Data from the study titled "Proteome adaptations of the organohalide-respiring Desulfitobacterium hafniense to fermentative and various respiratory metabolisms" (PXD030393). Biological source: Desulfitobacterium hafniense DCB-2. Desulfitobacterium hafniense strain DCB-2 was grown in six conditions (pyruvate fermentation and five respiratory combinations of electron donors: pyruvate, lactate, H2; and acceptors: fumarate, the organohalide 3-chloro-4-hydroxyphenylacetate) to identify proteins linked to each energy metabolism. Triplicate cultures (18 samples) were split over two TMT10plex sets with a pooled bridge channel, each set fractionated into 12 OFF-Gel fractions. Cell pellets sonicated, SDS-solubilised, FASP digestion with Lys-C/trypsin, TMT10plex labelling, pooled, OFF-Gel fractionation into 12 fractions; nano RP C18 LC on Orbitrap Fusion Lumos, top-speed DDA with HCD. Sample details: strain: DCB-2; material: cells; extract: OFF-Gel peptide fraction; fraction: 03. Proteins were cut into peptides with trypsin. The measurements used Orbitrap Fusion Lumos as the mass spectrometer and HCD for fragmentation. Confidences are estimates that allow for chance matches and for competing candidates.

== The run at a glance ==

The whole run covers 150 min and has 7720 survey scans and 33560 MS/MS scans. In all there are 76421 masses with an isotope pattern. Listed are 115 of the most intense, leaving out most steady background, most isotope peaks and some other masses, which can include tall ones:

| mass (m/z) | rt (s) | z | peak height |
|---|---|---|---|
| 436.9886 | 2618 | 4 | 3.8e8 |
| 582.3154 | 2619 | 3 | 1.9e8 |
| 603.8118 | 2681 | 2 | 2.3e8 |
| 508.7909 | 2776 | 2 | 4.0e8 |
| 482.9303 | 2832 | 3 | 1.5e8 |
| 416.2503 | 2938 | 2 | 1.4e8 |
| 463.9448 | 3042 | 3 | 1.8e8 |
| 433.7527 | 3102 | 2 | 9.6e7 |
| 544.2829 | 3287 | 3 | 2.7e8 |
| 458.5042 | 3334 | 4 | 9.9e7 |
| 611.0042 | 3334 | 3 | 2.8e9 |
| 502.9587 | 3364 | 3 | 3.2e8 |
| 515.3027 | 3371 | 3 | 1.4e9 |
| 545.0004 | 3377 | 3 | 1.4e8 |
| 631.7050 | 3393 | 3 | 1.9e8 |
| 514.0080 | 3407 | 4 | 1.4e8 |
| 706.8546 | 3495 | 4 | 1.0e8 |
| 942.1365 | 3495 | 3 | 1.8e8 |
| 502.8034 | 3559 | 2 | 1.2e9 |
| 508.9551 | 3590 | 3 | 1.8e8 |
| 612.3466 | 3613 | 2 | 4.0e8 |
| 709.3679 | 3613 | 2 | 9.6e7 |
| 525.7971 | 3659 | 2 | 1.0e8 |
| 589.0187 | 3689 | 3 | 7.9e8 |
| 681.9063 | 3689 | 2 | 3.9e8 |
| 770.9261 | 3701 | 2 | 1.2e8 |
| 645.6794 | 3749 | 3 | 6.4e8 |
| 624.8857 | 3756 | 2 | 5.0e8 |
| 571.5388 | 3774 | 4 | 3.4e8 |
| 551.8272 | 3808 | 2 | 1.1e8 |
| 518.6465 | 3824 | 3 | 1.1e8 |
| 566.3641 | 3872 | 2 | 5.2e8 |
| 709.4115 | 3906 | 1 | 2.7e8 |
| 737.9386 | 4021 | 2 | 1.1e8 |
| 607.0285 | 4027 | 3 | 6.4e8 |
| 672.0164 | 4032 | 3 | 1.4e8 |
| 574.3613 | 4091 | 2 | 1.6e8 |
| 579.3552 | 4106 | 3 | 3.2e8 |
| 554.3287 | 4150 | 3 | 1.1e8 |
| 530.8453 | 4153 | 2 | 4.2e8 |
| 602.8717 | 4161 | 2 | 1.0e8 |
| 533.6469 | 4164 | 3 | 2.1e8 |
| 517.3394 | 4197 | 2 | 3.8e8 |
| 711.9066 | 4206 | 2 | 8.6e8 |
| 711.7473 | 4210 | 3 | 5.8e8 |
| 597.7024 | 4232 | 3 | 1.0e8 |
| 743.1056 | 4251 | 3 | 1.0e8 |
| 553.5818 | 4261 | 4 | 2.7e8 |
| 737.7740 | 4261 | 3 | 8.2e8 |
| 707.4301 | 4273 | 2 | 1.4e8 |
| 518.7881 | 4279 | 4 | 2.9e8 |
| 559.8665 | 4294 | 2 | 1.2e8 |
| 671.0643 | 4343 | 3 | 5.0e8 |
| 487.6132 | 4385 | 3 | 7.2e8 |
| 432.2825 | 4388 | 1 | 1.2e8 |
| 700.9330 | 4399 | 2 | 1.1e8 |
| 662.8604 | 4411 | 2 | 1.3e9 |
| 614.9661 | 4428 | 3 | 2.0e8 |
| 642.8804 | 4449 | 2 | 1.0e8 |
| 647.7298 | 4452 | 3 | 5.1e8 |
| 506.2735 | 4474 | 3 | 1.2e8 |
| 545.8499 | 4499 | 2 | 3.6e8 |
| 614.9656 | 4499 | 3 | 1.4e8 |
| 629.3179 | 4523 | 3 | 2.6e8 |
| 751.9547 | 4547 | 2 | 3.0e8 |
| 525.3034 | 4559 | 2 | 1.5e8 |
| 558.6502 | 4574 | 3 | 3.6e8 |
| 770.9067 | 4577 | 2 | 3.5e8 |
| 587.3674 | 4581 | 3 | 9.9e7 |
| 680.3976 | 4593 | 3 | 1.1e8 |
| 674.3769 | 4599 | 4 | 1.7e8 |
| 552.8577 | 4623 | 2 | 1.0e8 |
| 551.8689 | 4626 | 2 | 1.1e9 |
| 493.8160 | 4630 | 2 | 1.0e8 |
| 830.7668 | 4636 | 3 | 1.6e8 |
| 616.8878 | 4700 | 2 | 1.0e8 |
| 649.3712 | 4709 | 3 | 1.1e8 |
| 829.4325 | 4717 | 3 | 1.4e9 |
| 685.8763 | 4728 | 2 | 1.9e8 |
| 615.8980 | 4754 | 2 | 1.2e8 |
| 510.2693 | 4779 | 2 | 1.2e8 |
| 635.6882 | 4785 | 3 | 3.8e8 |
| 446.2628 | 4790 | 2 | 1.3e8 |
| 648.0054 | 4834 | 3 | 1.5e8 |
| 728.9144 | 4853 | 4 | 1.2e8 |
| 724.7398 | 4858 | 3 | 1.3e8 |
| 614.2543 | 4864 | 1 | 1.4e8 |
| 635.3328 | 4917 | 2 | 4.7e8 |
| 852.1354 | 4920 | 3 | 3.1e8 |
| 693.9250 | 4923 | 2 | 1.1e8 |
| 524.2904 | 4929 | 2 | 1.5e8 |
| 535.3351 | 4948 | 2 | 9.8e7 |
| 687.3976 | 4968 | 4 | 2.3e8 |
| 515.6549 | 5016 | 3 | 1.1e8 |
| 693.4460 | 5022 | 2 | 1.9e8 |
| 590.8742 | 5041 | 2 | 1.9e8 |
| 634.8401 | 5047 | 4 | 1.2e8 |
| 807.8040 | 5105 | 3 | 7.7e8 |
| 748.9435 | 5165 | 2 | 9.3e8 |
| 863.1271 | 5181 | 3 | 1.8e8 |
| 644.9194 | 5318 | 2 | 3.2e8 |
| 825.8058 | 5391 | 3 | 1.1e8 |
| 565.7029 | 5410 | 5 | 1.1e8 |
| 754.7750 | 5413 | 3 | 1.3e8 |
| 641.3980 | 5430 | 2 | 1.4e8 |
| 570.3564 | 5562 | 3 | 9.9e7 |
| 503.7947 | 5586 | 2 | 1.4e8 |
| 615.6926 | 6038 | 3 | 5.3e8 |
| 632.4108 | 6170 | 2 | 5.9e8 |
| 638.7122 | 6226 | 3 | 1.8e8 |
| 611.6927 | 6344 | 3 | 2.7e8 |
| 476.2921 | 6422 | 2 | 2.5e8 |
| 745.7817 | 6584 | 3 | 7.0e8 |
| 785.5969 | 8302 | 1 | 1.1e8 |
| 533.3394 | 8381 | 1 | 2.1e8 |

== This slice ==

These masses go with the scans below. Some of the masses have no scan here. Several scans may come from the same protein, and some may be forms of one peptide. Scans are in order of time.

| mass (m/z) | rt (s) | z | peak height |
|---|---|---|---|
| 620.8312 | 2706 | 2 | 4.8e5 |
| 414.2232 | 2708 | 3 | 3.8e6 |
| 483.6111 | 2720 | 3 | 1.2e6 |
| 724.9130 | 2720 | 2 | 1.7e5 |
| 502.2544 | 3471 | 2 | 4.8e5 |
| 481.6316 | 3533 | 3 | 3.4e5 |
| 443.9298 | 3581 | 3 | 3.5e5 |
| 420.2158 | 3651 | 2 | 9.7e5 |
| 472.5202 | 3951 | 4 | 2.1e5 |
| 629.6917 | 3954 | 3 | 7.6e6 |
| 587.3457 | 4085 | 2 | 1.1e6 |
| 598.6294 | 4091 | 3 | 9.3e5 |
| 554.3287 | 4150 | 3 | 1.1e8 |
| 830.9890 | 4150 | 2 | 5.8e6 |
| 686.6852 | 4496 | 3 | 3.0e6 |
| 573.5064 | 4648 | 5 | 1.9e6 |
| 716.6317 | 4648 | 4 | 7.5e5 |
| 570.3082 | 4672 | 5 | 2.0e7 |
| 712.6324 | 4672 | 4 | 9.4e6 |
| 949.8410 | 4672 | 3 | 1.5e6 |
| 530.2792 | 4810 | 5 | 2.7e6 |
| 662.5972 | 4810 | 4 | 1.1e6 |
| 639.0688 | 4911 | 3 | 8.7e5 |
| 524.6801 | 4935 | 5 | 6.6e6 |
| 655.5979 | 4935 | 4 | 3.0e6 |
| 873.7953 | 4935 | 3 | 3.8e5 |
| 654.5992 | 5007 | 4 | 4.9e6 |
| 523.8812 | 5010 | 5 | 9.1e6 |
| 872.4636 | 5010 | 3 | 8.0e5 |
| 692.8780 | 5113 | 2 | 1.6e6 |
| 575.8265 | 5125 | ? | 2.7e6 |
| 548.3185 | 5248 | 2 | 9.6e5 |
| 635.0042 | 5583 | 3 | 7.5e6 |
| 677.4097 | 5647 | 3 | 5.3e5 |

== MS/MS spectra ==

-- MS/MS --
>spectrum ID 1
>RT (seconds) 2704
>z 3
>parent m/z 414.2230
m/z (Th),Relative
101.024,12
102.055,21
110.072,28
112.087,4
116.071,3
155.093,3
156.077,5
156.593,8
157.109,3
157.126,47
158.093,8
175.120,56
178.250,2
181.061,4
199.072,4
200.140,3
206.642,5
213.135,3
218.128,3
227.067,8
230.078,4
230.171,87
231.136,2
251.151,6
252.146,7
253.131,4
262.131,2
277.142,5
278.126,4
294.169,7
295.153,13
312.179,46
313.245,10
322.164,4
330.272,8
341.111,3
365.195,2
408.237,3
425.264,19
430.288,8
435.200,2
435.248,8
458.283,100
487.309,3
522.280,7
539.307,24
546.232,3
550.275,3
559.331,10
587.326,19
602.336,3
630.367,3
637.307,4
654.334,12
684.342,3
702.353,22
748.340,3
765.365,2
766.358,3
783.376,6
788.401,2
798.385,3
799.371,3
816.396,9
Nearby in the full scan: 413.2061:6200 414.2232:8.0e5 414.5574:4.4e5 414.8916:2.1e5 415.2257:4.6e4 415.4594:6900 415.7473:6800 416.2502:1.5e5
Fragment assignments:
y1 +R: 175.120
y2 +H: 312.179
y2++: 156.593
y3 +L: 425.264
y3++: 213.135
y4 +N: 539.307
y5 +D: 654.334
y6 +E: 783.376
b1 +[TMT6plex]-K[Succinyl]: 458.283
b2 +E: 587.326
b2++: 294.169
b3 +D: 702.353
b4 +N: 816.396
y1-H2O: 157.109
y1-NH3: 158.093
y2-NH3: 295.153
y3-NH3: 408.237
y4-NH3: 522.280
y5-NH3: 637.307
y6-H2O: 765.365
y6-NH3: 766.358
b3-H2O: 684.342
b4-H2O: 798.385
b4-NH3: 799.371
a1: 430.288
a2: 559.331
a4: 788.401
internal DN: 230.078
internal LH: 251.151
internal NLH: 365.195
immonium E: 102.055
immonium H: 110.072
immonium R-NH3: 112.087
whole tag: 230.171
Top hit: [TMT6plex]-K[Succinyl]EDNLHR - 90%

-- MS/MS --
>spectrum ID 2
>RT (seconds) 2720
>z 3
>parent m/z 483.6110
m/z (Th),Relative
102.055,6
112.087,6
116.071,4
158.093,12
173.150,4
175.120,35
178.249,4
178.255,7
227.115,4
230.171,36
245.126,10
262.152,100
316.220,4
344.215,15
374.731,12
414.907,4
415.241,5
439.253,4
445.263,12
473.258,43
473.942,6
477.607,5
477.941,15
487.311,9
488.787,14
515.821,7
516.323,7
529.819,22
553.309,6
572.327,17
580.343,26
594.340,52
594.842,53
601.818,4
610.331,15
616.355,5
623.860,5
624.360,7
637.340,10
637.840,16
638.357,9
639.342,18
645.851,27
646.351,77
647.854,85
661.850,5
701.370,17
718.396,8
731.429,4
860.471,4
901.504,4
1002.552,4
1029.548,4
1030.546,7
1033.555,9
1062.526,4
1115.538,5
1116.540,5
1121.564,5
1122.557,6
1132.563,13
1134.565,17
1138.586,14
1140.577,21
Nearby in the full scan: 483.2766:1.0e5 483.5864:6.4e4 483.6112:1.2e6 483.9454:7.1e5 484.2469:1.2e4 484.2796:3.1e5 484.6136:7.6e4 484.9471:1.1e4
Fragment assignments:
y1 +R: 175.120
y2 +S: 262.152
y4++ +K[TMT6plex]E: 374.731
y5++ +E: 439.253
y6++ +V: 488.787
y7++ +E: 553.309
b1 +[TMT6plex]-N: 344.215
b2 +E: 473.258
b3 +V: 572.327
b4 +E: 701.370
b5++ +K[TMT6plex]: 529.819
b6++ +E: 594.340
y1-NH3: 158.093
y2-NH3: 245.126
y4-NH3: 731.429
y5-NH3: 860.471
a1: 316.220
a2: 445.263
p-H2O+++: 477.607
internal EK[TMT6plex]: 487.311
internal EK[TMT6plex]E: 616.355
immonium E: 102.055
immonium R-NH3: 112.087
whole tag: 230.171
b6++ M+1: 594.842
Top hit: [TMT6plex]-NEVEK[TMT6plex]ESR - 99%

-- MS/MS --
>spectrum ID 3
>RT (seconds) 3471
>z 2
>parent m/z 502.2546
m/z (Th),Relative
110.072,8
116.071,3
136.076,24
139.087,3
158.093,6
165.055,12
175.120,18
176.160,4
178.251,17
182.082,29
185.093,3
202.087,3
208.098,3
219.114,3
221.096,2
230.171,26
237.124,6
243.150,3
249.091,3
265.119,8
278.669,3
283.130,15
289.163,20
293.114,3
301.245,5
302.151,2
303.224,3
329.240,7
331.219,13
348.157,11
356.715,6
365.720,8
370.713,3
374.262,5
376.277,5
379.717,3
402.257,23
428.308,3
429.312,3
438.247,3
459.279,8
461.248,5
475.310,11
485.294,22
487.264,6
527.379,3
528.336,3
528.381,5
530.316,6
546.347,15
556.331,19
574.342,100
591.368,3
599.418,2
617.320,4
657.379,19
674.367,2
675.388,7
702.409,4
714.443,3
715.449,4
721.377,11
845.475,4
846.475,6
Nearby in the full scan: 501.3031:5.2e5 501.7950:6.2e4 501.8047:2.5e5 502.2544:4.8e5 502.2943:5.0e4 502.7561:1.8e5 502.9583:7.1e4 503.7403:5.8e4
Fragment assignments:
y1 +Y: 182.082
y2 +T: 283.130
b1 +[TMT6plex]-T: 331.219
b2 +A: 402.257
b4 +TA: 574.342
b5 +M[Oxidation]: 721.377
y2-H2O: 265.119
b3-H2O: 485.294
b4-H2O: 556.331
b5-CH4SO: 657.379
a1: 303.224
a2: 374.262
a3: 475.310
a4: 546.347
internal M[Oxidation]T-CO: 221.096
internal M[Oxidation]T: 249.091
immonium Y: 136.076
whole tag: 230.171
Top hit: [TMT6plex]-TATAM[Oxidation]TY - 98%

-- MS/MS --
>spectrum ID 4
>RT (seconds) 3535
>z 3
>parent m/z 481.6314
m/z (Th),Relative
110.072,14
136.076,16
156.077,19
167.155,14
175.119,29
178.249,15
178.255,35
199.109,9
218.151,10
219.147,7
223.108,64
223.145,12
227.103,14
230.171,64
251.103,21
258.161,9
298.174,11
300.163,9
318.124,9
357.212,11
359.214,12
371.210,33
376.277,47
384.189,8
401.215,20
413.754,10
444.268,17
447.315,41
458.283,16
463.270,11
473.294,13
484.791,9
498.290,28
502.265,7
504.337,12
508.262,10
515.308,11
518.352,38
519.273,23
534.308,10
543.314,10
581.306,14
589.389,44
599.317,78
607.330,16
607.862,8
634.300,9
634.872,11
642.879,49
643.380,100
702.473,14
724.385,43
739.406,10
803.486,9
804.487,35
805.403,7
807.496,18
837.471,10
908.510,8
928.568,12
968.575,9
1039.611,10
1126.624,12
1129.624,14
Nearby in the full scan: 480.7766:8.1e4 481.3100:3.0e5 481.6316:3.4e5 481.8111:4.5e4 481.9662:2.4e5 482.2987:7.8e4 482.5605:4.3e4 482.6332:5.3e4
Fragment assignments:
y1 +K[TMT6plex]: 376.277
y2 +A: 447.315
y3 +A: 518.352
y4 +A: 589.389
y5 +I: 702.473
y7 +PE: 928.568
b1 +[TMT6plex]-E: 359.214
b2++ +R: 258.161
b4++ +PE: 371.210
b6++ +IA: 463.270
b8++ +AA: 534.308
b2-NH3: 498.290
b3-NH3++: 298.174
b4-NH3: 724.385
b5-NH3: 837.471
b6-NH3: 908.510
whole tag: 230.171
Top hit: [TMT6plex]-ERPEIAAAK[TMT6plex] - 99%

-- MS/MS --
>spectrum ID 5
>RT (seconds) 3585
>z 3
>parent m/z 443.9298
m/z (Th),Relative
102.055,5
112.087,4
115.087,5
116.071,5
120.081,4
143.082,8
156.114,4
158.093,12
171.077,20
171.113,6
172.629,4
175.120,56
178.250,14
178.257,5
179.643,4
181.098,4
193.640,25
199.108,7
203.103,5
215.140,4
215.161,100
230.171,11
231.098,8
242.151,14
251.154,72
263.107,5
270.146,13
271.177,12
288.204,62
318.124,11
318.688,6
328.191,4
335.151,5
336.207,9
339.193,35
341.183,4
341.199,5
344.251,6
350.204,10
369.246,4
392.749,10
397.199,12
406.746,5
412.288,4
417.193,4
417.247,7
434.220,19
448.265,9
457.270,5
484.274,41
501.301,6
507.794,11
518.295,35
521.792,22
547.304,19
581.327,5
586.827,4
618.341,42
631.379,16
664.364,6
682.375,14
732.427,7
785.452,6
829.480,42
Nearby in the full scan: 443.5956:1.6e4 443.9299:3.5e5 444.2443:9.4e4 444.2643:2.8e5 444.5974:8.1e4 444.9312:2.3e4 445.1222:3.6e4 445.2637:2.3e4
Fragment assignments:
y1 +R: 175.120
y2 +I: 288.204
y3 +E: 417.247
y4 +T: 518.295
y5 +I: 631.379
y6 +T: 732.427
y7 +P: 829.480
b1++ +[TMT6plex]-R: 193.640
b2 +D: 501.301
b2++: 251.154
b4++ +PT: 350.204
b5++ +I: 406.746
b6++ +T: 457.270
b7++ +E: 521.792
y1-NH3: 158.093
y2-NH3: 271.177
b2-NH3: 484.274
b2-H2O++: 242.151
b3-NH3: 581.327
b4-NH3: 682.375
b4-H2O++: 341.199
b6-H2O++: 448.265
internal PT-CO: 171.113
internal PT-H2O: 181.098
internal PT: 199.108
internal TE-CO: 203.103
internal TI: 215.140
internal TE: 231.098
immonium E: 102.055
immonium R-NH3: 112.087
whole tag: 230.171
Top hit: [TMT6plex]-RDPTITEIR - 99%

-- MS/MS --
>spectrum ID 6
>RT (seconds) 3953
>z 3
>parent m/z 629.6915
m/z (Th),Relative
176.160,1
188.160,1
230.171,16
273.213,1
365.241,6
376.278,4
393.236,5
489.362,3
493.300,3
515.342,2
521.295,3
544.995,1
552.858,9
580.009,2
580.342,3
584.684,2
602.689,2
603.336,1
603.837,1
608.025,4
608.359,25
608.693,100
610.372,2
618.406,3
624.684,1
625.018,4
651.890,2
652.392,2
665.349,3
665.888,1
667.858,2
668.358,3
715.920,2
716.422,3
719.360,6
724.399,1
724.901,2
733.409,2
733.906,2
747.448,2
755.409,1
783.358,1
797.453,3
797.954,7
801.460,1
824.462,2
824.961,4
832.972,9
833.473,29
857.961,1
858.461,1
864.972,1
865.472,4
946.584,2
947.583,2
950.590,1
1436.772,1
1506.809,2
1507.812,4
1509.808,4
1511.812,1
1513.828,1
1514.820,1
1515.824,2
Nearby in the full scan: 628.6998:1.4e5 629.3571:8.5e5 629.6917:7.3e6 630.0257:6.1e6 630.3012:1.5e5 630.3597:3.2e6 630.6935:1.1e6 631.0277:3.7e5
Fragment assignments:
y1 +K[TMT6plex]: 376.278
y2 +L: 489.362
y3 +E: 618.406
y4 +E: 747.448
y5++ +K[TMT6plex]: 552.858
y6++ +D: 610.372
b1 +[TMT6plex]-Y: 393.236
b2 +Q: 521.295
b4 +M[Oxidation]D: 783.358
b4-CH4SO: 719.360
a1: 365.241
a2: 493.300
p-CH4SO+++: 608.359
whole tag: 230.171
Top hit: [TMT6plex]-YQM[Oxidation]DK[TMT6plex]EELK[TMT6plex] - 90%

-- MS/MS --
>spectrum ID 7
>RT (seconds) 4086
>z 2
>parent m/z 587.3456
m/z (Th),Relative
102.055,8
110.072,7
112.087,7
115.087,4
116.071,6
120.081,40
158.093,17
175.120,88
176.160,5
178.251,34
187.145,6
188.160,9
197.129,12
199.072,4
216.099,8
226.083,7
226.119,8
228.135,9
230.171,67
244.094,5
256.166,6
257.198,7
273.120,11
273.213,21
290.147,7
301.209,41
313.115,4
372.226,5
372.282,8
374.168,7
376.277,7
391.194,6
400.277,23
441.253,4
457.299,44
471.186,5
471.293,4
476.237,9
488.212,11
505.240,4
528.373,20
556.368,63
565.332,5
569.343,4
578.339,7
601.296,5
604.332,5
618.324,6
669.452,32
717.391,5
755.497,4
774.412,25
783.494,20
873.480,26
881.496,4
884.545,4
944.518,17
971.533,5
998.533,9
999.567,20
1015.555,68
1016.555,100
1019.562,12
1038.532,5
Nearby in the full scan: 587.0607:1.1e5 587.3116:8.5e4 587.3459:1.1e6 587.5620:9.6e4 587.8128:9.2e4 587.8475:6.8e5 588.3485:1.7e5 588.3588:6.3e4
Fragment assignments:
y1 +R: 175.120
y2 +D: 290.147
y3 +T: 391.194
y4 +N: 505.240
y5 +L: 618.324
y6 +V: 717.391
y7 +G: 774.412
y8 +V: 873.480
b1 +[TMT6plex]-A: 301.209
b2 +V: 400.277
b3 +G: 457.299
b4 +V: 556.368
b5 +L: 669.452
b6 +N: 783.494
b7 +T: 884.545
b8 +D: 999.567
y1-NH3: 158.093
y2-NH3: 273.120
y3-NH3: 374.168
y4-NH3: 488.212
y5-NH3: 601.296
a1: 273.213
a2: 372.282
a4: 528.373
a6: 755.497
p-H2O++: 578.339
internal NT: 216.099
internal LN: 228.135
internal VGV: 256.166
immonium R-NH3: 112.087
whole tag: 230.171
Top hit: [TMT6plex]-AVGVLNTDR - 99%

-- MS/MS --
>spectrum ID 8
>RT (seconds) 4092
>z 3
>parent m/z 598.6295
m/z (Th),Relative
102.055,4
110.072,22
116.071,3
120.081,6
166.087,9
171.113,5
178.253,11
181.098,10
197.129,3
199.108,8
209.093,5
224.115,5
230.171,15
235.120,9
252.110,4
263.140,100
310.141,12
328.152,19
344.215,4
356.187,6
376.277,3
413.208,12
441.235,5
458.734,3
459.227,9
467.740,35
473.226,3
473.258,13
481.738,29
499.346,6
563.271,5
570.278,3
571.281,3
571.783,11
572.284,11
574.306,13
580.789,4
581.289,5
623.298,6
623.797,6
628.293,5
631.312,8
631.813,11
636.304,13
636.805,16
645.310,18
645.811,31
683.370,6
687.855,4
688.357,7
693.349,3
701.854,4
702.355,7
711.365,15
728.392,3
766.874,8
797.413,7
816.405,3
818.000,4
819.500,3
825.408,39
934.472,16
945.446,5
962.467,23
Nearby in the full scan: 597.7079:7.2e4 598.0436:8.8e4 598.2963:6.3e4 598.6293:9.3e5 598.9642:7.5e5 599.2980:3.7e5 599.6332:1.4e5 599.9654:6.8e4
Fragment assignments:
y1 +F: 166.087
y2 +P: 263.140
b1 +[TMT6plex]-N: 344.215
b2 +E: 473.258
b3 +T: 574.306
b4 +H: 711.365
b4++: 356.187
b5 +N: 825.408
b5++: 413.208
b6 +H: 962.467
b6++: 481.738
b8++ +PT: 580.789
b9++ +E: 645.310
b10++ +I: 701.854
b4-H2O: 693.349
b6-NH3: 945.446
b6-NH3++: 473.226
b8-H2O++: 571.783
b9-H2O++: 636.304
a4: 683.370
a5: 797.413
a6: 934.472
internal PT-CO: 171.113
internal PT-H2O: 181.098
internal PT: 199.108
internal HN-CO: 224.115
internal HP: 235.120
internal HN: 252.110
internal PTE-H2O: 310.141
internal PTE: 328.152
internal PTEI: 441.235
internal PTEIE: 570.278
immonium E: 102.055
immonium H: 110.072
immonium F: 120.081
whole tag: 230.171
b8-H2O++ M+1: 572.284
b8++ M+1: 581.289
b9-H2O++ M+1: 636.805
b10++ M+1: 702.355
Top hit: [TMT6plex]-NETHNHPTEIEPF - 99%

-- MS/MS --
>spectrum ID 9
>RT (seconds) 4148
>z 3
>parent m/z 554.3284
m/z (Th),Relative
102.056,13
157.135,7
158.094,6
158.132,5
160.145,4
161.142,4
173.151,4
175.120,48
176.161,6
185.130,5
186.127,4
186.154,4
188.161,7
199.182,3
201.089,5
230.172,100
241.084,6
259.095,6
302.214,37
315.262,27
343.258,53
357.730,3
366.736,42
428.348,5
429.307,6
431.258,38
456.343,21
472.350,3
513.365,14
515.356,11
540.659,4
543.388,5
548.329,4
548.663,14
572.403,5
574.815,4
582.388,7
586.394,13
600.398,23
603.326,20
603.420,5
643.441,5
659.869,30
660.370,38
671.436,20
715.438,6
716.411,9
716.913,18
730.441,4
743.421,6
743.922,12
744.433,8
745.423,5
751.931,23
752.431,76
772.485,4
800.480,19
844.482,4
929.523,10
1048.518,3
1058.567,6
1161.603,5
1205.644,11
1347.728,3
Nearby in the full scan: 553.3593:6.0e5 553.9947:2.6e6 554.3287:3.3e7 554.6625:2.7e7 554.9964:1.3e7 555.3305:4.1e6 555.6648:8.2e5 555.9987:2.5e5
Fragment assignments:
y1 +R: 175.120
y3 +AK[TMT6plex]: 603.420
y3++: 302.214
y4++ +E: 366.736
y5++ +E: 431.258
y8++ +SAE: 574.815
y9 +G: 1205.644
y9++: 603.326
y10++ +I: 659.869
b1 +[TMT6plex]-L: 343.258
b2 +I: 456.343
b3 +G: 513.365
b4 +S: 600.398
b5 +A: 671.436
b6 +E: 800.480
b7 +E: 929.523
b8 +E: 1058.567
y1-NH3: 158.094
y2-NH3: 515.356
y3-NH3: 586.394
y4-NH3: 715.438
y4-H2O++: 357.730
y5-NH3: 844.482
b4-H2O: 582.388
a1: 315.262
a2: 428.348
a4: 572.403
a5: 643.441
a6: 772.485
p-H2O+++: 548.329
internal AE: 201.089
internal EE-H2O: 241.084
internal EE: 259.095
internal AK[TMT6plex]: 429.307
immonium E: 102.056
whole tag: 230.172
y10++ M+1: 660.370
Top hit: [TMT6plex]-LIGSAEEEAK[TMT6plex]R - 99%

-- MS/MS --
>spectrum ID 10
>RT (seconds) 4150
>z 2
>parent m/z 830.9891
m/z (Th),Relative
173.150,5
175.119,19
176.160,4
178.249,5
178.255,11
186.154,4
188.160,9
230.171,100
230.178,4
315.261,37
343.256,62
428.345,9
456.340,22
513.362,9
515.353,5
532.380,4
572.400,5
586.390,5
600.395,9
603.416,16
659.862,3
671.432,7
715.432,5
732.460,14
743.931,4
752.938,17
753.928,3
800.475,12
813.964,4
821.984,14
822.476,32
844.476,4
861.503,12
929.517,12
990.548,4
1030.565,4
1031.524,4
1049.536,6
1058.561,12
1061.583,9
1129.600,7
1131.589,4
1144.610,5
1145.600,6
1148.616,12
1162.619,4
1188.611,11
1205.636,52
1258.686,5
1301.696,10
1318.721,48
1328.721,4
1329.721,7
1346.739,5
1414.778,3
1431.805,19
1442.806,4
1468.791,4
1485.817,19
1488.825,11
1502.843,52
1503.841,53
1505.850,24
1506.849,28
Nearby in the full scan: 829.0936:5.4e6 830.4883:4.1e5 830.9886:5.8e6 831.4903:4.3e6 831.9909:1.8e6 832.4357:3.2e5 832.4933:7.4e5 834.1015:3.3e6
The same neutral mass as scan 9, at another charge and at about the same time. Recurring here: that scan's b5, b6, b7, b8, y1, y3, y9 and y10++.
Fragment assignments:
y1 +R: 175.119
y2 +K[TMT6plex]: 532.380
y3 +A: 603.416
y4 +E: 732.460
y5 +E: 861.503
y6 +E: 990.548
y7 +A: 1061.583
y8 +S: 1148.616
y9 +G: 1205.636
y10 +I: 1318.721
y10++: 659.862
b1 +[TMT6plex]-L: 343.256
b2 +I: 456.340
b3 +G: 513.362
b4 +S: 600.395
b5 +A: 671.432
b6 +E: 800.475
b7 +E: 929.517
b8 +E: 1058.561
b9 +A: 1129.600
b10++ +K[TMT6plex]: 743.931
y2-NH3: 515.353
y3-NH3: 586.390
y4-NH3: 715.432
y5-NH3: 844.476
y8-NH3: 1131.589
y9-NH3: 1188.611
y10-NH3: 1301.696
a1: 315.261
a2: 428.345
a4: 572.400
a8: 1030.565
p-H2O++: 821.984
p-NH3++: 822.476
whole tag: 230.171
Top hit: [TMT6plex]-LIGSAEEEAK[TMT6plex]R - 99%

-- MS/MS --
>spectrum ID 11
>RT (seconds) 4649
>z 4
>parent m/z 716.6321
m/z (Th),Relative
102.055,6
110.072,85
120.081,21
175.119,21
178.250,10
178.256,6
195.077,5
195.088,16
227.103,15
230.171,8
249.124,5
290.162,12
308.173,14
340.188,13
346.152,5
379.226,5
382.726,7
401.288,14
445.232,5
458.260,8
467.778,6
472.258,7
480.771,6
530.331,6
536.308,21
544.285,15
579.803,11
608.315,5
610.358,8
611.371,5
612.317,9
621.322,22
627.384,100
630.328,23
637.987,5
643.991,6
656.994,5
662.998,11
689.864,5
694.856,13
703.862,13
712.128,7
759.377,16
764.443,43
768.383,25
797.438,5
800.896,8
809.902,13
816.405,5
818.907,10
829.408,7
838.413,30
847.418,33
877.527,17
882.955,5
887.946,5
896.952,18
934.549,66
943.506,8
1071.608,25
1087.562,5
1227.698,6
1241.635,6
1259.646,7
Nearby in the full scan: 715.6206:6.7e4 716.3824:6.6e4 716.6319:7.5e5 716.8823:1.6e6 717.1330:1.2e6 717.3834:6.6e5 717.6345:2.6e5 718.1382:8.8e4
Fragment assignments: -
Top hit: unassigned

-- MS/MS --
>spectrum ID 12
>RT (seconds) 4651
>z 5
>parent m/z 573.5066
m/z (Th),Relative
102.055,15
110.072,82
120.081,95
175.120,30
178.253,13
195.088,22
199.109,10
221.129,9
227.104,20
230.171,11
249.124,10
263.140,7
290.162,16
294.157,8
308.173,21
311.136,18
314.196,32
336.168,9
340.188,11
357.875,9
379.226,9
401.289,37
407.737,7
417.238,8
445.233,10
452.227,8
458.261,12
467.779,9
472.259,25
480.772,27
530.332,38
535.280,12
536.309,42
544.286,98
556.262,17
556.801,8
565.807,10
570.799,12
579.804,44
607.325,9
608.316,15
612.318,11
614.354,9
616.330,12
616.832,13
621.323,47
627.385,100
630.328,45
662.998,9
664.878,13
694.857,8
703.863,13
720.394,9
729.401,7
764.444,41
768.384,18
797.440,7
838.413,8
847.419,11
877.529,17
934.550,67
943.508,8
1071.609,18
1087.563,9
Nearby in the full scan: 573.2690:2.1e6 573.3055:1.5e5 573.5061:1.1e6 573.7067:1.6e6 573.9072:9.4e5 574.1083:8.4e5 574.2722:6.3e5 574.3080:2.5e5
Fragment assignments: -
Top hit: unidentified

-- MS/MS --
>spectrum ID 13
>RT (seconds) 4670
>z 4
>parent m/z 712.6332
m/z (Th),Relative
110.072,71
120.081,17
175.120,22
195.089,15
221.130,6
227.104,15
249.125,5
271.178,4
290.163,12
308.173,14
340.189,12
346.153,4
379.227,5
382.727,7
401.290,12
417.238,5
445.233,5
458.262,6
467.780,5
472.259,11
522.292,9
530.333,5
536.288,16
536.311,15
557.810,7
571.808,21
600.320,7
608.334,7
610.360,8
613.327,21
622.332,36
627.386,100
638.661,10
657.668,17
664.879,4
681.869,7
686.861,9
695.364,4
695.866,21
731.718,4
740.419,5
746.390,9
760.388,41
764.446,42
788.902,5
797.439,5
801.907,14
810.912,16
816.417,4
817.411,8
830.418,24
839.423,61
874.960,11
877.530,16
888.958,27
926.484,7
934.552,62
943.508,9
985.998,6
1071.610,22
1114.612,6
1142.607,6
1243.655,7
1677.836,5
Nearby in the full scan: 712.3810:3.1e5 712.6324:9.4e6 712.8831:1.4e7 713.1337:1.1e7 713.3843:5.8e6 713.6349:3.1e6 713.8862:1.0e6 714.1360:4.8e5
Fragment assignments:
y1 +R: 175.120
y3 +II: 401.290
y4 +E: 530.333
y5 +P: 627.386
y6 +H: 764.446
y6++: 382.727
y7 +L: 877.530
y8 +G: 934.552
y8++: 467.780
y9 +H: 1071.610
y9++: 536.311
y12++ +TGV: 664.879
b4++: 379.227
b6 +GE: 943.508
b6++: 472.259
b7++ +Q: 536.288
b8 +A: 1142.607
b8++: 571.808
b9 +T: 1243.655
b9++: 622.332
b10++ +F: 695.866
b11++ +E: 760.388
b12++ +T: 810.912
b13 +G: 1677.836
b13++: 839.423
b14++ +V: 888.958
b15+++ +H: 638.661
b16++ +G: 985.998
b16+++: 657.668
b17+++ +L: 695.364
b20+++ +HPE: 816.417
y2-NH3: 271.178
y5-NH3: 610.360
b4-NH3: 740.419
b5-NH3: 797.439
b6-NH3: 926.484
b9-H2O++: 613.327
b10-H2O++: 686.861
b12-H2O++: 801.907
b13-H2O++: 830.418
a8: 1114.612
internal HG: 195.089
internal TF-CO: 221.130
internal PE: 227.104
internal TF: 249.125
internal HGL: 308.173
internal PEI: 340.189
internal HGLH: 445.233
immonium H: 110.072
immonium F: 120.081
Top hit: [TMT6plex]-IREEGEQATFETGVHGLHPEIIR - 99%

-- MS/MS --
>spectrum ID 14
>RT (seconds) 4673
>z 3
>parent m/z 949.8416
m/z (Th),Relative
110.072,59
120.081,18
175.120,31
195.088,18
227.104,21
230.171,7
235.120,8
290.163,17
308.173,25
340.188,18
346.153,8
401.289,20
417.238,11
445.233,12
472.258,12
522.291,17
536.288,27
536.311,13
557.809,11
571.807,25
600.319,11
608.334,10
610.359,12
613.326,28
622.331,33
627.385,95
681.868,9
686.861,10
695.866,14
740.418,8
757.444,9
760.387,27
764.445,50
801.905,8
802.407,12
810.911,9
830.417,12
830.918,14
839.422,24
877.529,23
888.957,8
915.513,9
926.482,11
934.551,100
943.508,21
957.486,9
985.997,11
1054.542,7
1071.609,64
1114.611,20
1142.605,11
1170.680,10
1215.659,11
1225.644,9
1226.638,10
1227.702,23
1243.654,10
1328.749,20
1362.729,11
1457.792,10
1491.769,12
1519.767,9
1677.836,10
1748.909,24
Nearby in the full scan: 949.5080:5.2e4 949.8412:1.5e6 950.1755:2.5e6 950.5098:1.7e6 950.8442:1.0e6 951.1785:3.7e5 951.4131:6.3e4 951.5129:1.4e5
Same neutral mass as scan 13, in a different charge state and at about the same time. Shared peaks include scan 13's y1, y3, y5, y6, y7, y8, y9 and y9++.
Fragment assignments:
y1 +R: 175.120
y3 +II: 401.289
y5 +PE: 627.385
y6 +H: 764.445
y7 +L: 877.529
y8 +G: 934.551
y9 +H: 1071.609
y9++: 536.311
y10 +V: 1170.680
y11 +G: 1227.702
y12 +T: 1328.749
y13 +E: 1457.792
b4: 757.444
b6 +GE: 943.508
b6++: 472.258
b7++ +Q: 536.288
b8 +A: 1142.605
b8++: 571.807
b9 +T: 1243.654
b9++: 622.331
b10++ +F: 695.866
b11 +E: 1519.767
b11++: 760.387
b12++ +T: 810.911
b13 +G: 1677.836
b13++: 839.422
b14++ +V: 888.957
b15++ +H: 957.486
b16++ +G: 985.997
y5-NH3: 610.359
b4-NH3: 740.418
b6-NH3: 926.482
b7-NH3: 1054.542
b9-H2O: 1225.644
b9-NH3: 1226.638
b9-H2O++: 613.326
b10-H2O++: 686.861
b12-H2O++: 801.905
b13-H2O++: 830.417
a6: 915.513
a8: 1114.611
a9: 1215.659
a11: 1491.769
internal HG: 195.088
internal PE: 227.104
internal HP: 235.120
internal HGL: 308.173
internal PEI: 340.188
internal HGLH: 445.233
immonium H: 110.072
immonium F: 120.081
whole tag: 230.171
b12-H2O++ M+1: 802.407
b13-H2O++ M+1: 830.918
Top hit: [TMT6plex]-IREEGEQATFETGVHGLHPEIIR - 99%

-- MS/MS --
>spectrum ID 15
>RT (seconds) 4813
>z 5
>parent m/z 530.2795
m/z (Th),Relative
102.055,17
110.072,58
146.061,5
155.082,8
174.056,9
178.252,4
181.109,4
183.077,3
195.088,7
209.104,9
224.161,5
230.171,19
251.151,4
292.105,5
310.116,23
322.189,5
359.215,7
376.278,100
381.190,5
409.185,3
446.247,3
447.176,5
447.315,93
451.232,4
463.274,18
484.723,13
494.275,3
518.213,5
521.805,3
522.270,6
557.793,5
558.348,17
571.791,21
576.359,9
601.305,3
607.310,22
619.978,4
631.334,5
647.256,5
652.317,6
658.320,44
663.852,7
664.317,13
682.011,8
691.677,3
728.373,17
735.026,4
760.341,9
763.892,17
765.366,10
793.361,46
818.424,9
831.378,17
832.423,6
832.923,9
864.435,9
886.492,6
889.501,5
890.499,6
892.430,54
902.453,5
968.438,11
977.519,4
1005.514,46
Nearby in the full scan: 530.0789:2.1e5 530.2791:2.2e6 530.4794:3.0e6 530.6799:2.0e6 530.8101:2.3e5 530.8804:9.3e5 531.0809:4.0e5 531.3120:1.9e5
Fragment assignments:
y1 +K[TMT6plex]: 376.278
y2 +A: 447.315
y2++: 224.161
y3 +E: 576.359
b1 +[TMT6plex]-E: 359.215
b2 +S: 446.247
b3 +W[Dioxidation]: 664.317
b4 +E: 793.361
b5 +V: 892.430
b6 +I: 1005.514
b7++ +H: 571.791
b8++ +A: 607.310
b9++ +I: 663.852
b10++ +E: 728.373
b11++ +A: 763.892
b12++ +H: 832.423
b14+++ +HG: 619.978
b15+++ +D: 658.320
y3-H2O: 558.348
a4: 765.366
a5: 864.435
a6: 977.519
internal HA-CO: 181.109
internal HG: 195.088
internal HA: 209.104
internal IH: 251.151
internal HGD: 310.116
internal IHA: 322.189
internal HGDV: 409.185
internal HHGD: 447.176
internal HAIE: 451.232
immonium E: 102.055
immonium H: 110.072
whole tag: 230.171
b12++ M+1: 832.923
Top hit: [TMT6plex]-ESW[Dioxidation]EVIHAIEAHHGDVEAK[TMT6plex] - 90%

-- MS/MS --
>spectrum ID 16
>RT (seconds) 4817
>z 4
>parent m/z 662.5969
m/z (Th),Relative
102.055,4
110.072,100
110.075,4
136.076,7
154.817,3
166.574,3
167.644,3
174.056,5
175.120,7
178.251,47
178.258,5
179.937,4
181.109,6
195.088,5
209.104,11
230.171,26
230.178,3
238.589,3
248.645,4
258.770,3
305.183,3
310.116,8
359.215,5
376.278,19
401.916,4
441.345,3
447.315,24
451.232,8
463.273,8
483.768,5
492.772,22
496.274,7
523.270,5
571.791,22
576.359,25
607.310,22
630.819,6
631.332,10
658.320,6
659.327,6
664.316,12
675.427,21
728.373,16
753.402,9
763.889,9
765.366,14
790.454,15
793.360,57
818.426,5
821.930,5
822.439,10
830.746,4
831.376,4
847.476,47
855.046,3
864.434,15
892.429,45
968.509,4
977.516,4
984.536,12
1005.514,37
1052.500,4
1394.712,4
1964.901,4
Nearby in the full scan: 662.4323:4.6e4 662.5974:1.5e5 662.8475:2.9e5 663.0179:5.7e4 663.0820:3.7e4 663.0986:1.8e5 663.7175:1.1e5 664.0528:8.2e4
Same neutral mass as scan 15, in a different charge state and at about the same time. Recurring here: scan 15's b7++, b8++, b10++, b11++, b15+++, y1, y2 and y3.
Fragment assignments:
y1 +K[TMT6plex]: 376.278
y2 +A: 447.315
y3 +E: 576.359
y4 +V: 675.427
y5 +D: 790.454
y6 +G: 847.476
y7 +H: 984.536
y7++: 492.772
y12++: 753.402
y13++ +H: 821.930
b1 +[TMT6plex]-E: 359.215
b3 +SW[Dioxidation]: 664.316
b4 +E: 793.360
b5 +V: 892.429
b6 +I: 1005.514
b7++ +H: 571.791
b8++ +A: 607.310
b10++ +IE: 728.373
b11++ +A: 763.889
b15+++: 658.320
y7-H2O++: 483.768
a4: 765.366
a5: 864.434
a6: 977.516
internal HA-CO: 181.109
internal HG: 195.088
internal HA: 209.104
internal HGD: 310.116
internal HAIE: 451.232
immonium E: 102.055
immonium H: 110.072
whole tag: 230.171
Top hit: [TMT6plex]-ESW[Dioxidation]EVIHAIEAHHGDVEAK[TMT6plex] - 90%

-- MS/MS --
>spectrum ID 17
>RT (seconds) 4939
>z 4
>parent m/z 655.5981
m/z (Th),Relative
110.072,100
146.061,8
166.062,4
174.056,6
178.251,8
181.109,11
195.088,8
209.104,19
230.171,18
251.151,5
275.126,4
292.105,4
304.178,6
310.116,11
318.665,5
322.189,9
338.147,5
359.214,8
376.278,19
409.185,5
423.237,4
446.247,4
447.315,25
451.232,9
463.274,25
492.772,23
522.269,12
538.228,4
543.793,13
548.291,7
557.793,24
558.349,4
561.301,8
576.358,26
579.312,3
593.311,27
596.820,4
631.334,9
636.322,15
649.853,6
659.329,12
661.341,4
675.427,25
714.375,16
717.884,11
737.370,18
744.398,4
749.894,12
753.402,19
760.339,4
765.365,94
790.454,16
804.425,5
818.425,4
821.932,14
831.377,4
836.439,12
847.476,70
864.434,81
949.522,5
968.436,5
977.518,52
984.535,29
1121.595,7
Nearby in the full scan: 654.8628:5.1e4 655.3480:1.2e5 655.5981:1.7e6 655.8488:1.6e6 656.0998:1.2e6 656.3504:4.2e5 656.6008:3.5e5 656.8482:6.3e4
Against scan 16, this peptide measures about 28.00 Da lighter. Recurring here: that scan's y3, y4, y5, y6, y7, y7++, y12++ and y13++. Moved by the same mass, divided by the ion's charge: that scan's b3 to 636.322, b4 to 765.365, b5 to 864.434, b6 to 977.518, b7++ to 557.793.
Fragment assignments:
y1 +K[TMT6plex]: 376.278
y2 +A: 447.315
y3 +E: 576.358
y4 +V: 675.427
y5 +D: 790.454
y6 +G: 847.476
y7 +H: 984.535
y7++: 492.772
y8 +H: 1121.595
y8++: 561.301
y9++ +A: 596.820
y10++ +E: 661.341
y11++ +I: 717.884
y12++ +A: 753.402
y13++ +H: 821.932
y13+++: 548.291
b1 +[TMT6plex]-E: 359.214
b2 +S: 446.247
b3 +W[Trp->Kynurenin]: 636.322
b4 +E: 765.365
b5 +V: 864.434
b6 +I: 977.518
b7++ +H: 557.793
b8++ +A: 593.311
b9++ +I: 649.853
b10++ +E: 714.375
b11++ +A: 749.894
b12++ +H: 818.425
y3-H2O: 558.349
y12-H2O++: 744.398
a4: 737.370
a5: 836.439
a6: 949.522
internal HA-CO: 181.109
internal HG: 195.088
internal HA: 209.104
internal IH: 251.151
internal HH: 275.126
internal HGD: 310.116
internal IHA: 322.189
internal EAH: 338.147
internal HGDV: 409.185
internal HAIE: 451.232
immonium H: 110.072
whole tag: 230.171
Top hit: [TMT6plex]-ESW[Trp->Kynurenin]EVIHAIEAHHGDVEAK[TMT6plex] - 90%

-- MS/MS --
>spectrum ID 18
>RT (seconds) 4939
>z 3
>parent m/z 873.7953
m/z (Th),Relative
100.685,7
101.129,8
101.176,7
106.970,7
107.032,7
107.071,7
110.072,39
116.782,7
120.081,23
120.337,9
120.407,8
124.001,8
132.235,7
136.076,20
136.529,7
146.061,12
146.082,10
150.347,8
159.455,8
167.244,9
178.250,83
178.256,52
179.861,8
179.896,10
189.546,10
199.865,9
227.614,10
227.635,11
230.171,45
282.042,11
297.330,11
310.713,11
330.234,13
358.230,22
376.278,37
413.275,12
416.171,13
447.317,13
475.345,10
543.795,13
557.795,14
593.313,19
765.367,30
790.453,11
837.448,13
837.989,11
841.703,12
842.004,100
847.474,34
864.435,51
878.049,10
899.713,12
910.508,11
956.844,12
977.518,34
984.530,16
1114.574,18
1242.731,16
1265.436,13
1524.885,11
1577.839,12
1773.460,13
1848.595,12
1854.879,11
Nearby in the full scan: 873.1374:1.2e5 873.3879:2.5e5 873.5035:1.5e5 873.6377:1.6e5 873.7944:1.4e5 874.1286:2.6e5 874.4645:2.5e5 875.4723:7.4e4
The same neutral mass as scan 17, at another charge and at about the same time. Recurring here: that scan's b6, b7++, b8++, y1, y2, y5, y6 and y7.
Fragment assignments:
y1 +K[TMT6plex]: 376.278
y2 +A: 447.317
y5 +DVE: 790.453
y6 +G: 847.474
y7 +H: 984.530
b4: 765.367
b5 +V: 864.435
b6 +I: 977.518
b7 +H: 1114.574
b7++: 557.795
b8++ +A: 593.313
immonium H: 110.072
whole tag: 230.171
Top hit: [TMT6plex]-ESW[Trp->Kynurenin]EVIHAIEAHHGDVEAK[TMT6plex] - 85%

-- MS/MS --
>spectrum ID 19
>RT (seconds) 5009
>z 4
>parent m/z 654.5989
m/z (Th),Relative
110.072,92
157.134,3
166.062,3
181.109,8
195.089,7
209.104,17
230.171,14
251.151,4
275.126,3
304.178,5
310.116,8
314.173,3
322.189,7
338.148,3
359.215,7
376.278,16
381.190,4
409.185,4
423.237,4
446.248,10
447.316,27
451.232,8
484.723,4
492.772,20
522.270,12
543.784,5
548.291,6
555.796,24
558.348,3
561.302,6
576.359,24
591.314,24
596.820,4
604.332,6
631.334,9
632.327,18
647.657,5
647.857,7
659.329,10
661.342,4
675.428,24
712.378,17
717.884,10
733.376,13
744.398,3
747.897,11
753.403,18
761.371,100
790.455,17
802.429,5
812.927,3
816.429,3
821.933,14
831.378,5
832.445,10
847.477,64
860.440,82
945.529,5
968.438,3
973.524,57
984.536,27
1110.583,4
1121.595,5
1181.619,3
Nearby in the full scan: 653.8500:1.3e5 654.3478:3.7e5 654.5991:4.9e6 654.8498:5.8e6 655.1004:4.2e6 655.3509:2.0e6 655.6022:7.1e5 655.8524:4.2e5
Relative to scan 17, the neutral mass is about 4.00 Da lighter. The peaks in common include that scan's y8, y8++, y9++, y10++, y11++, y12++, y13++ and y13+++. Shifted by that mass, divided by the ion's charge: that scan's b3 to 632.327, b4 to 761.371, b5 to 860.440, b6 to 973.524, b7++ to 555.796.
Fragment assignments:
y1 +K[TMT6plex]: 376.278
y2 +A: 447.316
y3 +E: 576.359
y4 +V: 675.428
y5 +D: 790.455
y6 +G: 847.477
y7 +H: 984.536
y7++: 492.772
y8 +H: 1121.595
y8++: 561.302
y9++ +A: 596.820
y10++ +E: 661.342
y11++ +I: 717.884
y12++ +A: 753.403
y13++ +H: 821.933
y13+++: 548.291
b1 +[TMT6plex]-E: 359.215
b2 +S: 446.248
b3 +W: 632.327
b4 +E: 761.371
b5 +V: 860.440
b6 +I: 973.524
b7 +H: 1110.583
b7++: 555.796
b8 +A: 1181.619
b8++: 591.314
b9++ +I: 647.857
b10++ +E: 712.378
b11++ +A: 747.897
b12++ +H: 816.429
b15+++ +HGD: 647.657
y3-H2O: 558.348
y12-H2O++: 744.398
y13-H2O++: 812.927
a3: 604.332
a4: 733.376
a5: 832.445
a6: 945.529
internal HA-CO: 181.109
internal HG: 195.089
internal HA: 209.104
internal IH: 251.151
internal HH: 275.126
internal HGD: 310.116
internal AIE: 314.173
internal IHA: 322.189
internal EAH: 338.148
internal HGDV: 409.185
internal HAIE: 451.232
immonium H: 110.072
whole tag: 230.171
Top hit: [TMT6plex]-ESWEVIHAIEAHHGDVEAK[TMT6plex] - 99%

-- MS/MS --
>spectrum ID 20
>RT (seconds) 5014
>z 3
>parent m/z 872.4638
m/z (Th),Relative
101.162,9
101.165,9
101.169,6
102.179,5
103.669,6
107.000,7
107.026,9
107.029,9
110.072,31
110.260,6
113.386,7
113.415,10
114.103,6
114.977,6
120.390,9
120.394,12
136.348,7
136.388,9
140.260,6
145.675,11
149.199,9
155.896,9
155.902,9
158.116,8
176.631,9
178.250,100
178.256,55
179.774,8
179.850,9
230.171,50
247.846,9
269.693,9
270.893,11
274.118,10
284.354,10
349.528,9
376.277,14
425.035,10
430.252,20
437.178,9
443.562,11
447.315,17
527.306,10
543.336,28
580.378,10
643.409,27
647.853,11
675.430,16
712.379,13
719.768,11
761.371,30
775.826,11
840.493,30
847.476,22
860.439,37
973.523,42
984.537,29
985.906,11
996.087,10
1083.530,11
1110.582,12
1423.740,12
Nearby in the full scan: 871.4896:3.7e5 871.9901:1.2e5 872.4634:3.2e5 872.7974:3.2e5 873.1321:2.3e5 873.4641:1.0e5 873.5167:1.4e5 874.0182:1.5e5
Same neutral mass as scan 19, in a different charge state and at about the same time. Recurring here: that scan's b7, b9++, b10++, y1, y2, y4, y6 and y7.
Fragment assignments:
y1 +K[TMT6plex]: 376.277
y2 +A: 447.315
y4 +VE: 675.430
y6 +GD: 847.476
y7 +H: 984.537
b4: 761.371
b5 +V: 860.439
b6 +I: 973.523
b7 +H: 1110.582
b9++ +AI: 647.853
b10 +E: 1423.740
b10++: 712.379
immonium H: 110.072
whole tag: 230.171
Top hit: [TMT6plex]-ESWEVIHAIEAHHGDVEAK[TMT6plex] - 99%

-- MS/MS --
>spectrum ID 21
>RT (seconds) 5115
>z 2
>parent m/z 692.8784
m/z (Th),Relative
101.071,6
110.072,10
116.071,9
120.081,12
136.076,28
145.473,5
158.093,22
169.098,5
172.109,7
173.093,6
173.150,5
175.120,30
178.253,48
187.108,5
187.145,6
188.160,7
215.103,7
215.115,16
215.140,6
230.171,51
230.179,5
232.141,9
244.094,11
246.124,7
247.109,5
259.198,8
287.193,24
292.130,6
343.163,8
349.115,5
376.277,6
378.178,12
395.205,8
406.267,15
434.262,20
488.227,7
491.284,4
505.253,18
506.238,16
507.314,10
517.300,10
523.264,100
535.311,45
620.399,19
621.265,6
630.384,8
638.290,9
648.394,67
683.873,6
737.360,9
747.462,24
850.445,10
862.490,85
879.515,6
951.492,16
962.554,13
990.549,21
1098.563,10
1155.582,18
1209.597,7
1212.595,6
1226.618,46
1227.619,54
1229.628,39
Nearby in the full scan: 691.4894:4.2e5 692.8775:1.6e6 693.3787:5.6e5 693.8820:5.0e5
Fragment assignments:
y1 +R: 175.120
y2 +G: 232.141
y5 +FGS: 523.264
y9: 951.492
b2 +[TMT6plex]-FG: 434.262
b6: 862.490
y1-NH3: 158.093
y2-NH3: 215.115
y5-H2O: 505.253
y5-NH3: 506.238
a2: 406.267
p-H2O++: 683.873
internal SFG: 292.130
immonium F: 120.081
whole tag: 230.171
Top hit: [TMT6plex]-FGLEVSFGSGR - 30% / [TMT6plex]-GFLEVSFGSGR - 5%
These differ by one swap of neighbours.

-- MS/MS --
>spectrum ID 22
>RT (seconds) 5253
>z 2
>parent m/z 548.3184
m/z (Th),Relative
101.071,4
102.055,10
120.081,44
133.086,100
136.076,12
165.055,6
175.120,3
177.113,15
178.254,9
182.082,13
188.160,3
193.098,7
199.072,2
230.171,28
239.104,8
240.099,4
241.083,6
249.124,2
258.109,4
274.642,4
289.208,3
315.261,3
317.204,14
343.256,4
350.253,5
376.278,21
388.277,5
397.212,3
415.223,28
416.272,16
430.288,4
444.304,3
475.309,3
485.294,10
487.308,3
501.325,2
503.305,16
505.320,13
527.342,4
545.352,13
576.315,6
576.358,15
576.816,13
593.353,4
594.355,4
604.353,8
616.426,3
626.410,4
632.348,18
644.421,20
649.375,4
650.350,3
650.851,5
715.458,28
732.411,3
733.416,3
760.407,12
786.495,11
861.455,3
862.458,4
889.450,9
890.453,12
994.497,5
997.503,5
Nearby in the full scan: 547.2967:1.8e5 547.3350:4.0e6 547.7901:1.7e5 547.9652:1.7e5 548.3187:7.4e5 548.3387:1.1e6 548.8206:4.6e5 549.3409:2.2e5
Fragment assignments:
y1 +Y: 182.082
y2 +G: 239.104
b1 +[TMT6plex]-I: 343.256
b2 +T: 444.304
b3 +T: 545.352
b4 +V: 644.421
b5 +A: 715.458
b6 +A: 786.495
b3-H2O: 527.342
b4-H2O: 626.410
a1: 315.261
a4: 616.426
immonium Y: 136.076
whole tag: 230.171
Top hit: [TMT6plex]-ITTVAAAGY - 99%

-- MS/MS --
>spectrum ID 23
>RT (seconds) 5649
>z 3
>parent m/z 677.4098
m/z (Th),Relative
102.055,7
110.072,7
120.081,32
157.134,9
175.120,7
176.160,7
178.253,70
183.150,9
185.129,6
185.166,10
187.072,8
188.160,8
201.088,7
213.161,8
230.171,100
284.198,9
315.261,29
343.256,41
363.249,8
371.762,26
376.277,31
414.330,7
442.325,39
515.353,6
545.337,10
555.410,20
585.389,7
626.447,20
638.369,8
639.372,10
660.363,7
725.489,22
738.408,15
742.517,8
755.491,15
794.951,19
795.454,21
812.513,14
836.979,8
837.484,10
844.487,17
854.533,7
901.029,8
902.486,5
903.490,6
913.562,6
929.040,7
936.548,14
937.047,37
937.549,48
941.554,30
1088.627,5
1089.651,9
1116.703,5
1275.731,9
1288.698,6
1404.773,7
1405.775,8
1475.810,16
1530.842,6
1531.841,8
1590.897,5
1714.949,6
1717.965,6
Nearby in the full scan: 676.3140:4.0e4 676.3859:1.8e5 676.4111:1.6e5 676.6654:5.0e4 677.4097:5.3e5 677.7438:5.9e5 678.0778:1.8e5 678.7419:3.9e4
Fragment assignments:
y1 +K[TMT6plex]: 376.277
y4 +PIR: 742.517
y4++: 371.762
y7++ +FAE: 545.337
y9 +GE: 1275.731
y9++: 638.369
y10 +E: 1404.773
y11 +A: 1475.810
y11++: 738.408
y12++ +I: 794.951
y13++ +V: 844.487
b1 +[TMT6plex]-I: 343.256
b2 +V: 442.325
b3 +I: 555.410
b4 +A: 626.447
b5 +E: 755.491
b6 +G: 812.513
b7 +E: 941.554
b8 +F: 1088.627
b10 +AE: 1288.698
y2-NH3: 515.353
y4-NH3: 725.489
y4-NH3++: 363.249
y5-NH3: 854.533
a1: 315.261
a2: 414.330
a7: 913.562
internal IA-CO: 157.134
internal IA: 185.129
internal VI-CO: 185.166
internal EG: 187.072
internal AE: 201.088
internal VI: 213.161
internal VIA: 284.198
immonium E: 102.055
immonium F: 120.081
whole tag: 230.171
y12++ M+1: 795.454
y10 M+1: 1405.775
Top hit: [TMT6plex]-IVIAEGEFAEPIRK[TMT6plex] - 99%

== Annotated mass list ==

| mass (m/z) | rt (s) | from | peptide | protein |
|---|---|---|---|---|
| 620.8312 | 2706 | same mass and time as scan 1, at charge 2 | [TMT6plex]-K[Succinyl]EDNLHR | rny |
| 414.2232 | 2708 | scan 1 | [TMT6plex]-K[Succinyl]EDNLHR | rny |
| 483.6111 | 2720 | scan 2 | [TMT6plex]-NEVEK[TMT6plex]ESR | rny |
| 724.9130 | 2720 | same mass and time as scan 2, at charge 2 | [TMT6plex]-NEVEK[TMT6plex]ESR | rny |
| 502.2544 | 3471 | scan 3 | [TMT6plex]-TATAM[Oxidation]TY | Phosphoribosylformylglycinamidine synthase (B8FNZ8) |
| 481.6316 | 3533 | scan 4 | [TMT6plex]-ERPEIAAAK[TMT6plex] | Phosphoribosylformylglycinamidine synthase (B8FNZ8) |
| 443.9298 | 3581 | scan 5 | [TMT6plex]-RDPTITEIR | Phosphoribosylformylglycinamidine synthase (B8FNZ8) |
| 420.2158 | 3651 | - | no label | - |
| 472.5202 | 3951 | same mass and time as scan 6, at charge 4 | [TMT6plex]-YQM[Oxidation]DK[TMT6plex]EELK[TMT6plex] | Selenocysteine-specific elongation factor (B8FUK1) |
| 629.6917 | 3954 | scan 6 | [TMT6plex]-YQM[Oxidation]DK[TMT6plex]EELK[TMT6plex] | Selenocysteine-specific elongation factor (B8FUK1) |
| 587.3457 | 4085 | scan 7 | [TMT6plex]-AVGVLNTDR | Phosphoribosylformylglycinamidine synthase (B8FNZ8) |
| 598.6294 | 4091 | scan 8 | [TMT6plex]-NETHNHPTEIEPF | Phosphoribosylformylglycinamidine synthase (B8FNZ8) |
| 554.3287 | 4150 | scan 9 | [TMT6plex]-LIGSAEEEAK[TMT6plex]R | rny |
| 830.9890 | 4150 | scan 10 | [TMT6plex]-LIGSAEEEAK[TMT6plex]R | rny |
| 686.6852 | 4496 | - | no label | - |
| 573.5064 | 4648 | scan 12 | no label | - |
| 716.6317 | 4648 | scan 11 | no label | - |
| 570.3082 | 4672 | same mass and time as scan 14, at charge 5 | [TMT6plex]-IREEGEQATFETGVHGLHPEIIR | rny |
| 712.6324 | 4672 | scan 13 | [TMT6plex]-IREEGEQATFETGVHGLHPEIIR | rny |
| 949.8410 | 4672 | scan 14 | [TMT6plex]-IREEGEQATFETGVHGLHPEIIR | rny |
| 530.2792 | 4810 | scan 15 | [TMT6plex]-ESW[Dioxidation]EVIHAIEAHHGDVEAK[TMT6plex] | rny |
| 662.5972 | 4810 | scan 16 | [TMT6plex]-ESW[Dioxidation]EVIHAIEAHHGDVEAK[TMT6plex] | rny |
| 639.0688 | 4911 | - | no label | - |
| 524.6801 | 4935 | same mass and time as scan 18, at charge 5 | [TMT6plex]-ESW[Trp->Kynurenin]EVIHAIEAHHGDVEAK[TMT6plex] | rny |
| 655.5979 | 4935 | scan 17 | [TMT6plex]-ESW[Trp->Kynurenin]EVIHAIEAHHGDVEAK[TMT6plex] | rny |
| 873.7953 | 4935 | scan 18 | [TMT6plex]-ESW[Trp->Kynurenin]EVIHAIEAHHGDVEAK[TMT6plex] | rny |
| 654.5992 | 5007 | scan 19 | [TMT6plex]-ESWEVIHAIEAHHGDVEAK[TMT6plex] | rny |
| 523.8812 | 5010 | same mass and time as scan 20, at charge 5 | [TMT6plex]-ESWEVIHAIEAHHGDVEAK[TMT6plex] | rny |
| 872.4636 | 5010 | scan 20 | [TMT6plex]-ESWEVIHAIEAHHGDVEAK[TMT6plex] | rny |
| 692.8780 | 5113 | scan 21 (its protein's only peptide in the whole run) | [TMT6plex]-FGLEVSFGSGR (only a guess) | Small GTP-binding protein (B8FSP2), if the peptide is right (rests on one peptide) |
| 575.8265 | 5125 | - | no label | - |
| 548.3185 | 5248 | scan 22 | [TMT6plex]-ITTVAAAGY | Phosphoribosylformylglycinamidine synthase (B8FNZ8) |
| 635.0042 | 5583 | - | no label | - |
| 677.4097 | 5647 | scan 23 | [TMT6plex]-IVIAEGEFAEPIRK[TMT6plex] | Phosphoribosylformylglycinamidine synthase (B8FNZ8) |

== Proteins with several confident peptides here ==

- Scans 1, 2, 9, 10, 13, 14, 15, 16, 17, 18, 19 and 20: 5 peptides of Ribonuclease Y (rny, Q24W62). These scans cover residues 43-53, 82-89, 119-125, 303-325 and 399-417 of its 524 residues.
- Scans 3, 4, 5, 7, 8, 22 and 23: 7 peptides of Phosphoribosylformylglycinamidine synthase (Dhaf_1471, B8FNZ8). These scans cover residues 113-121, 211-219, 241-254, 328-340, 390-398, 730-736 and 835-843 of its 1284 residues.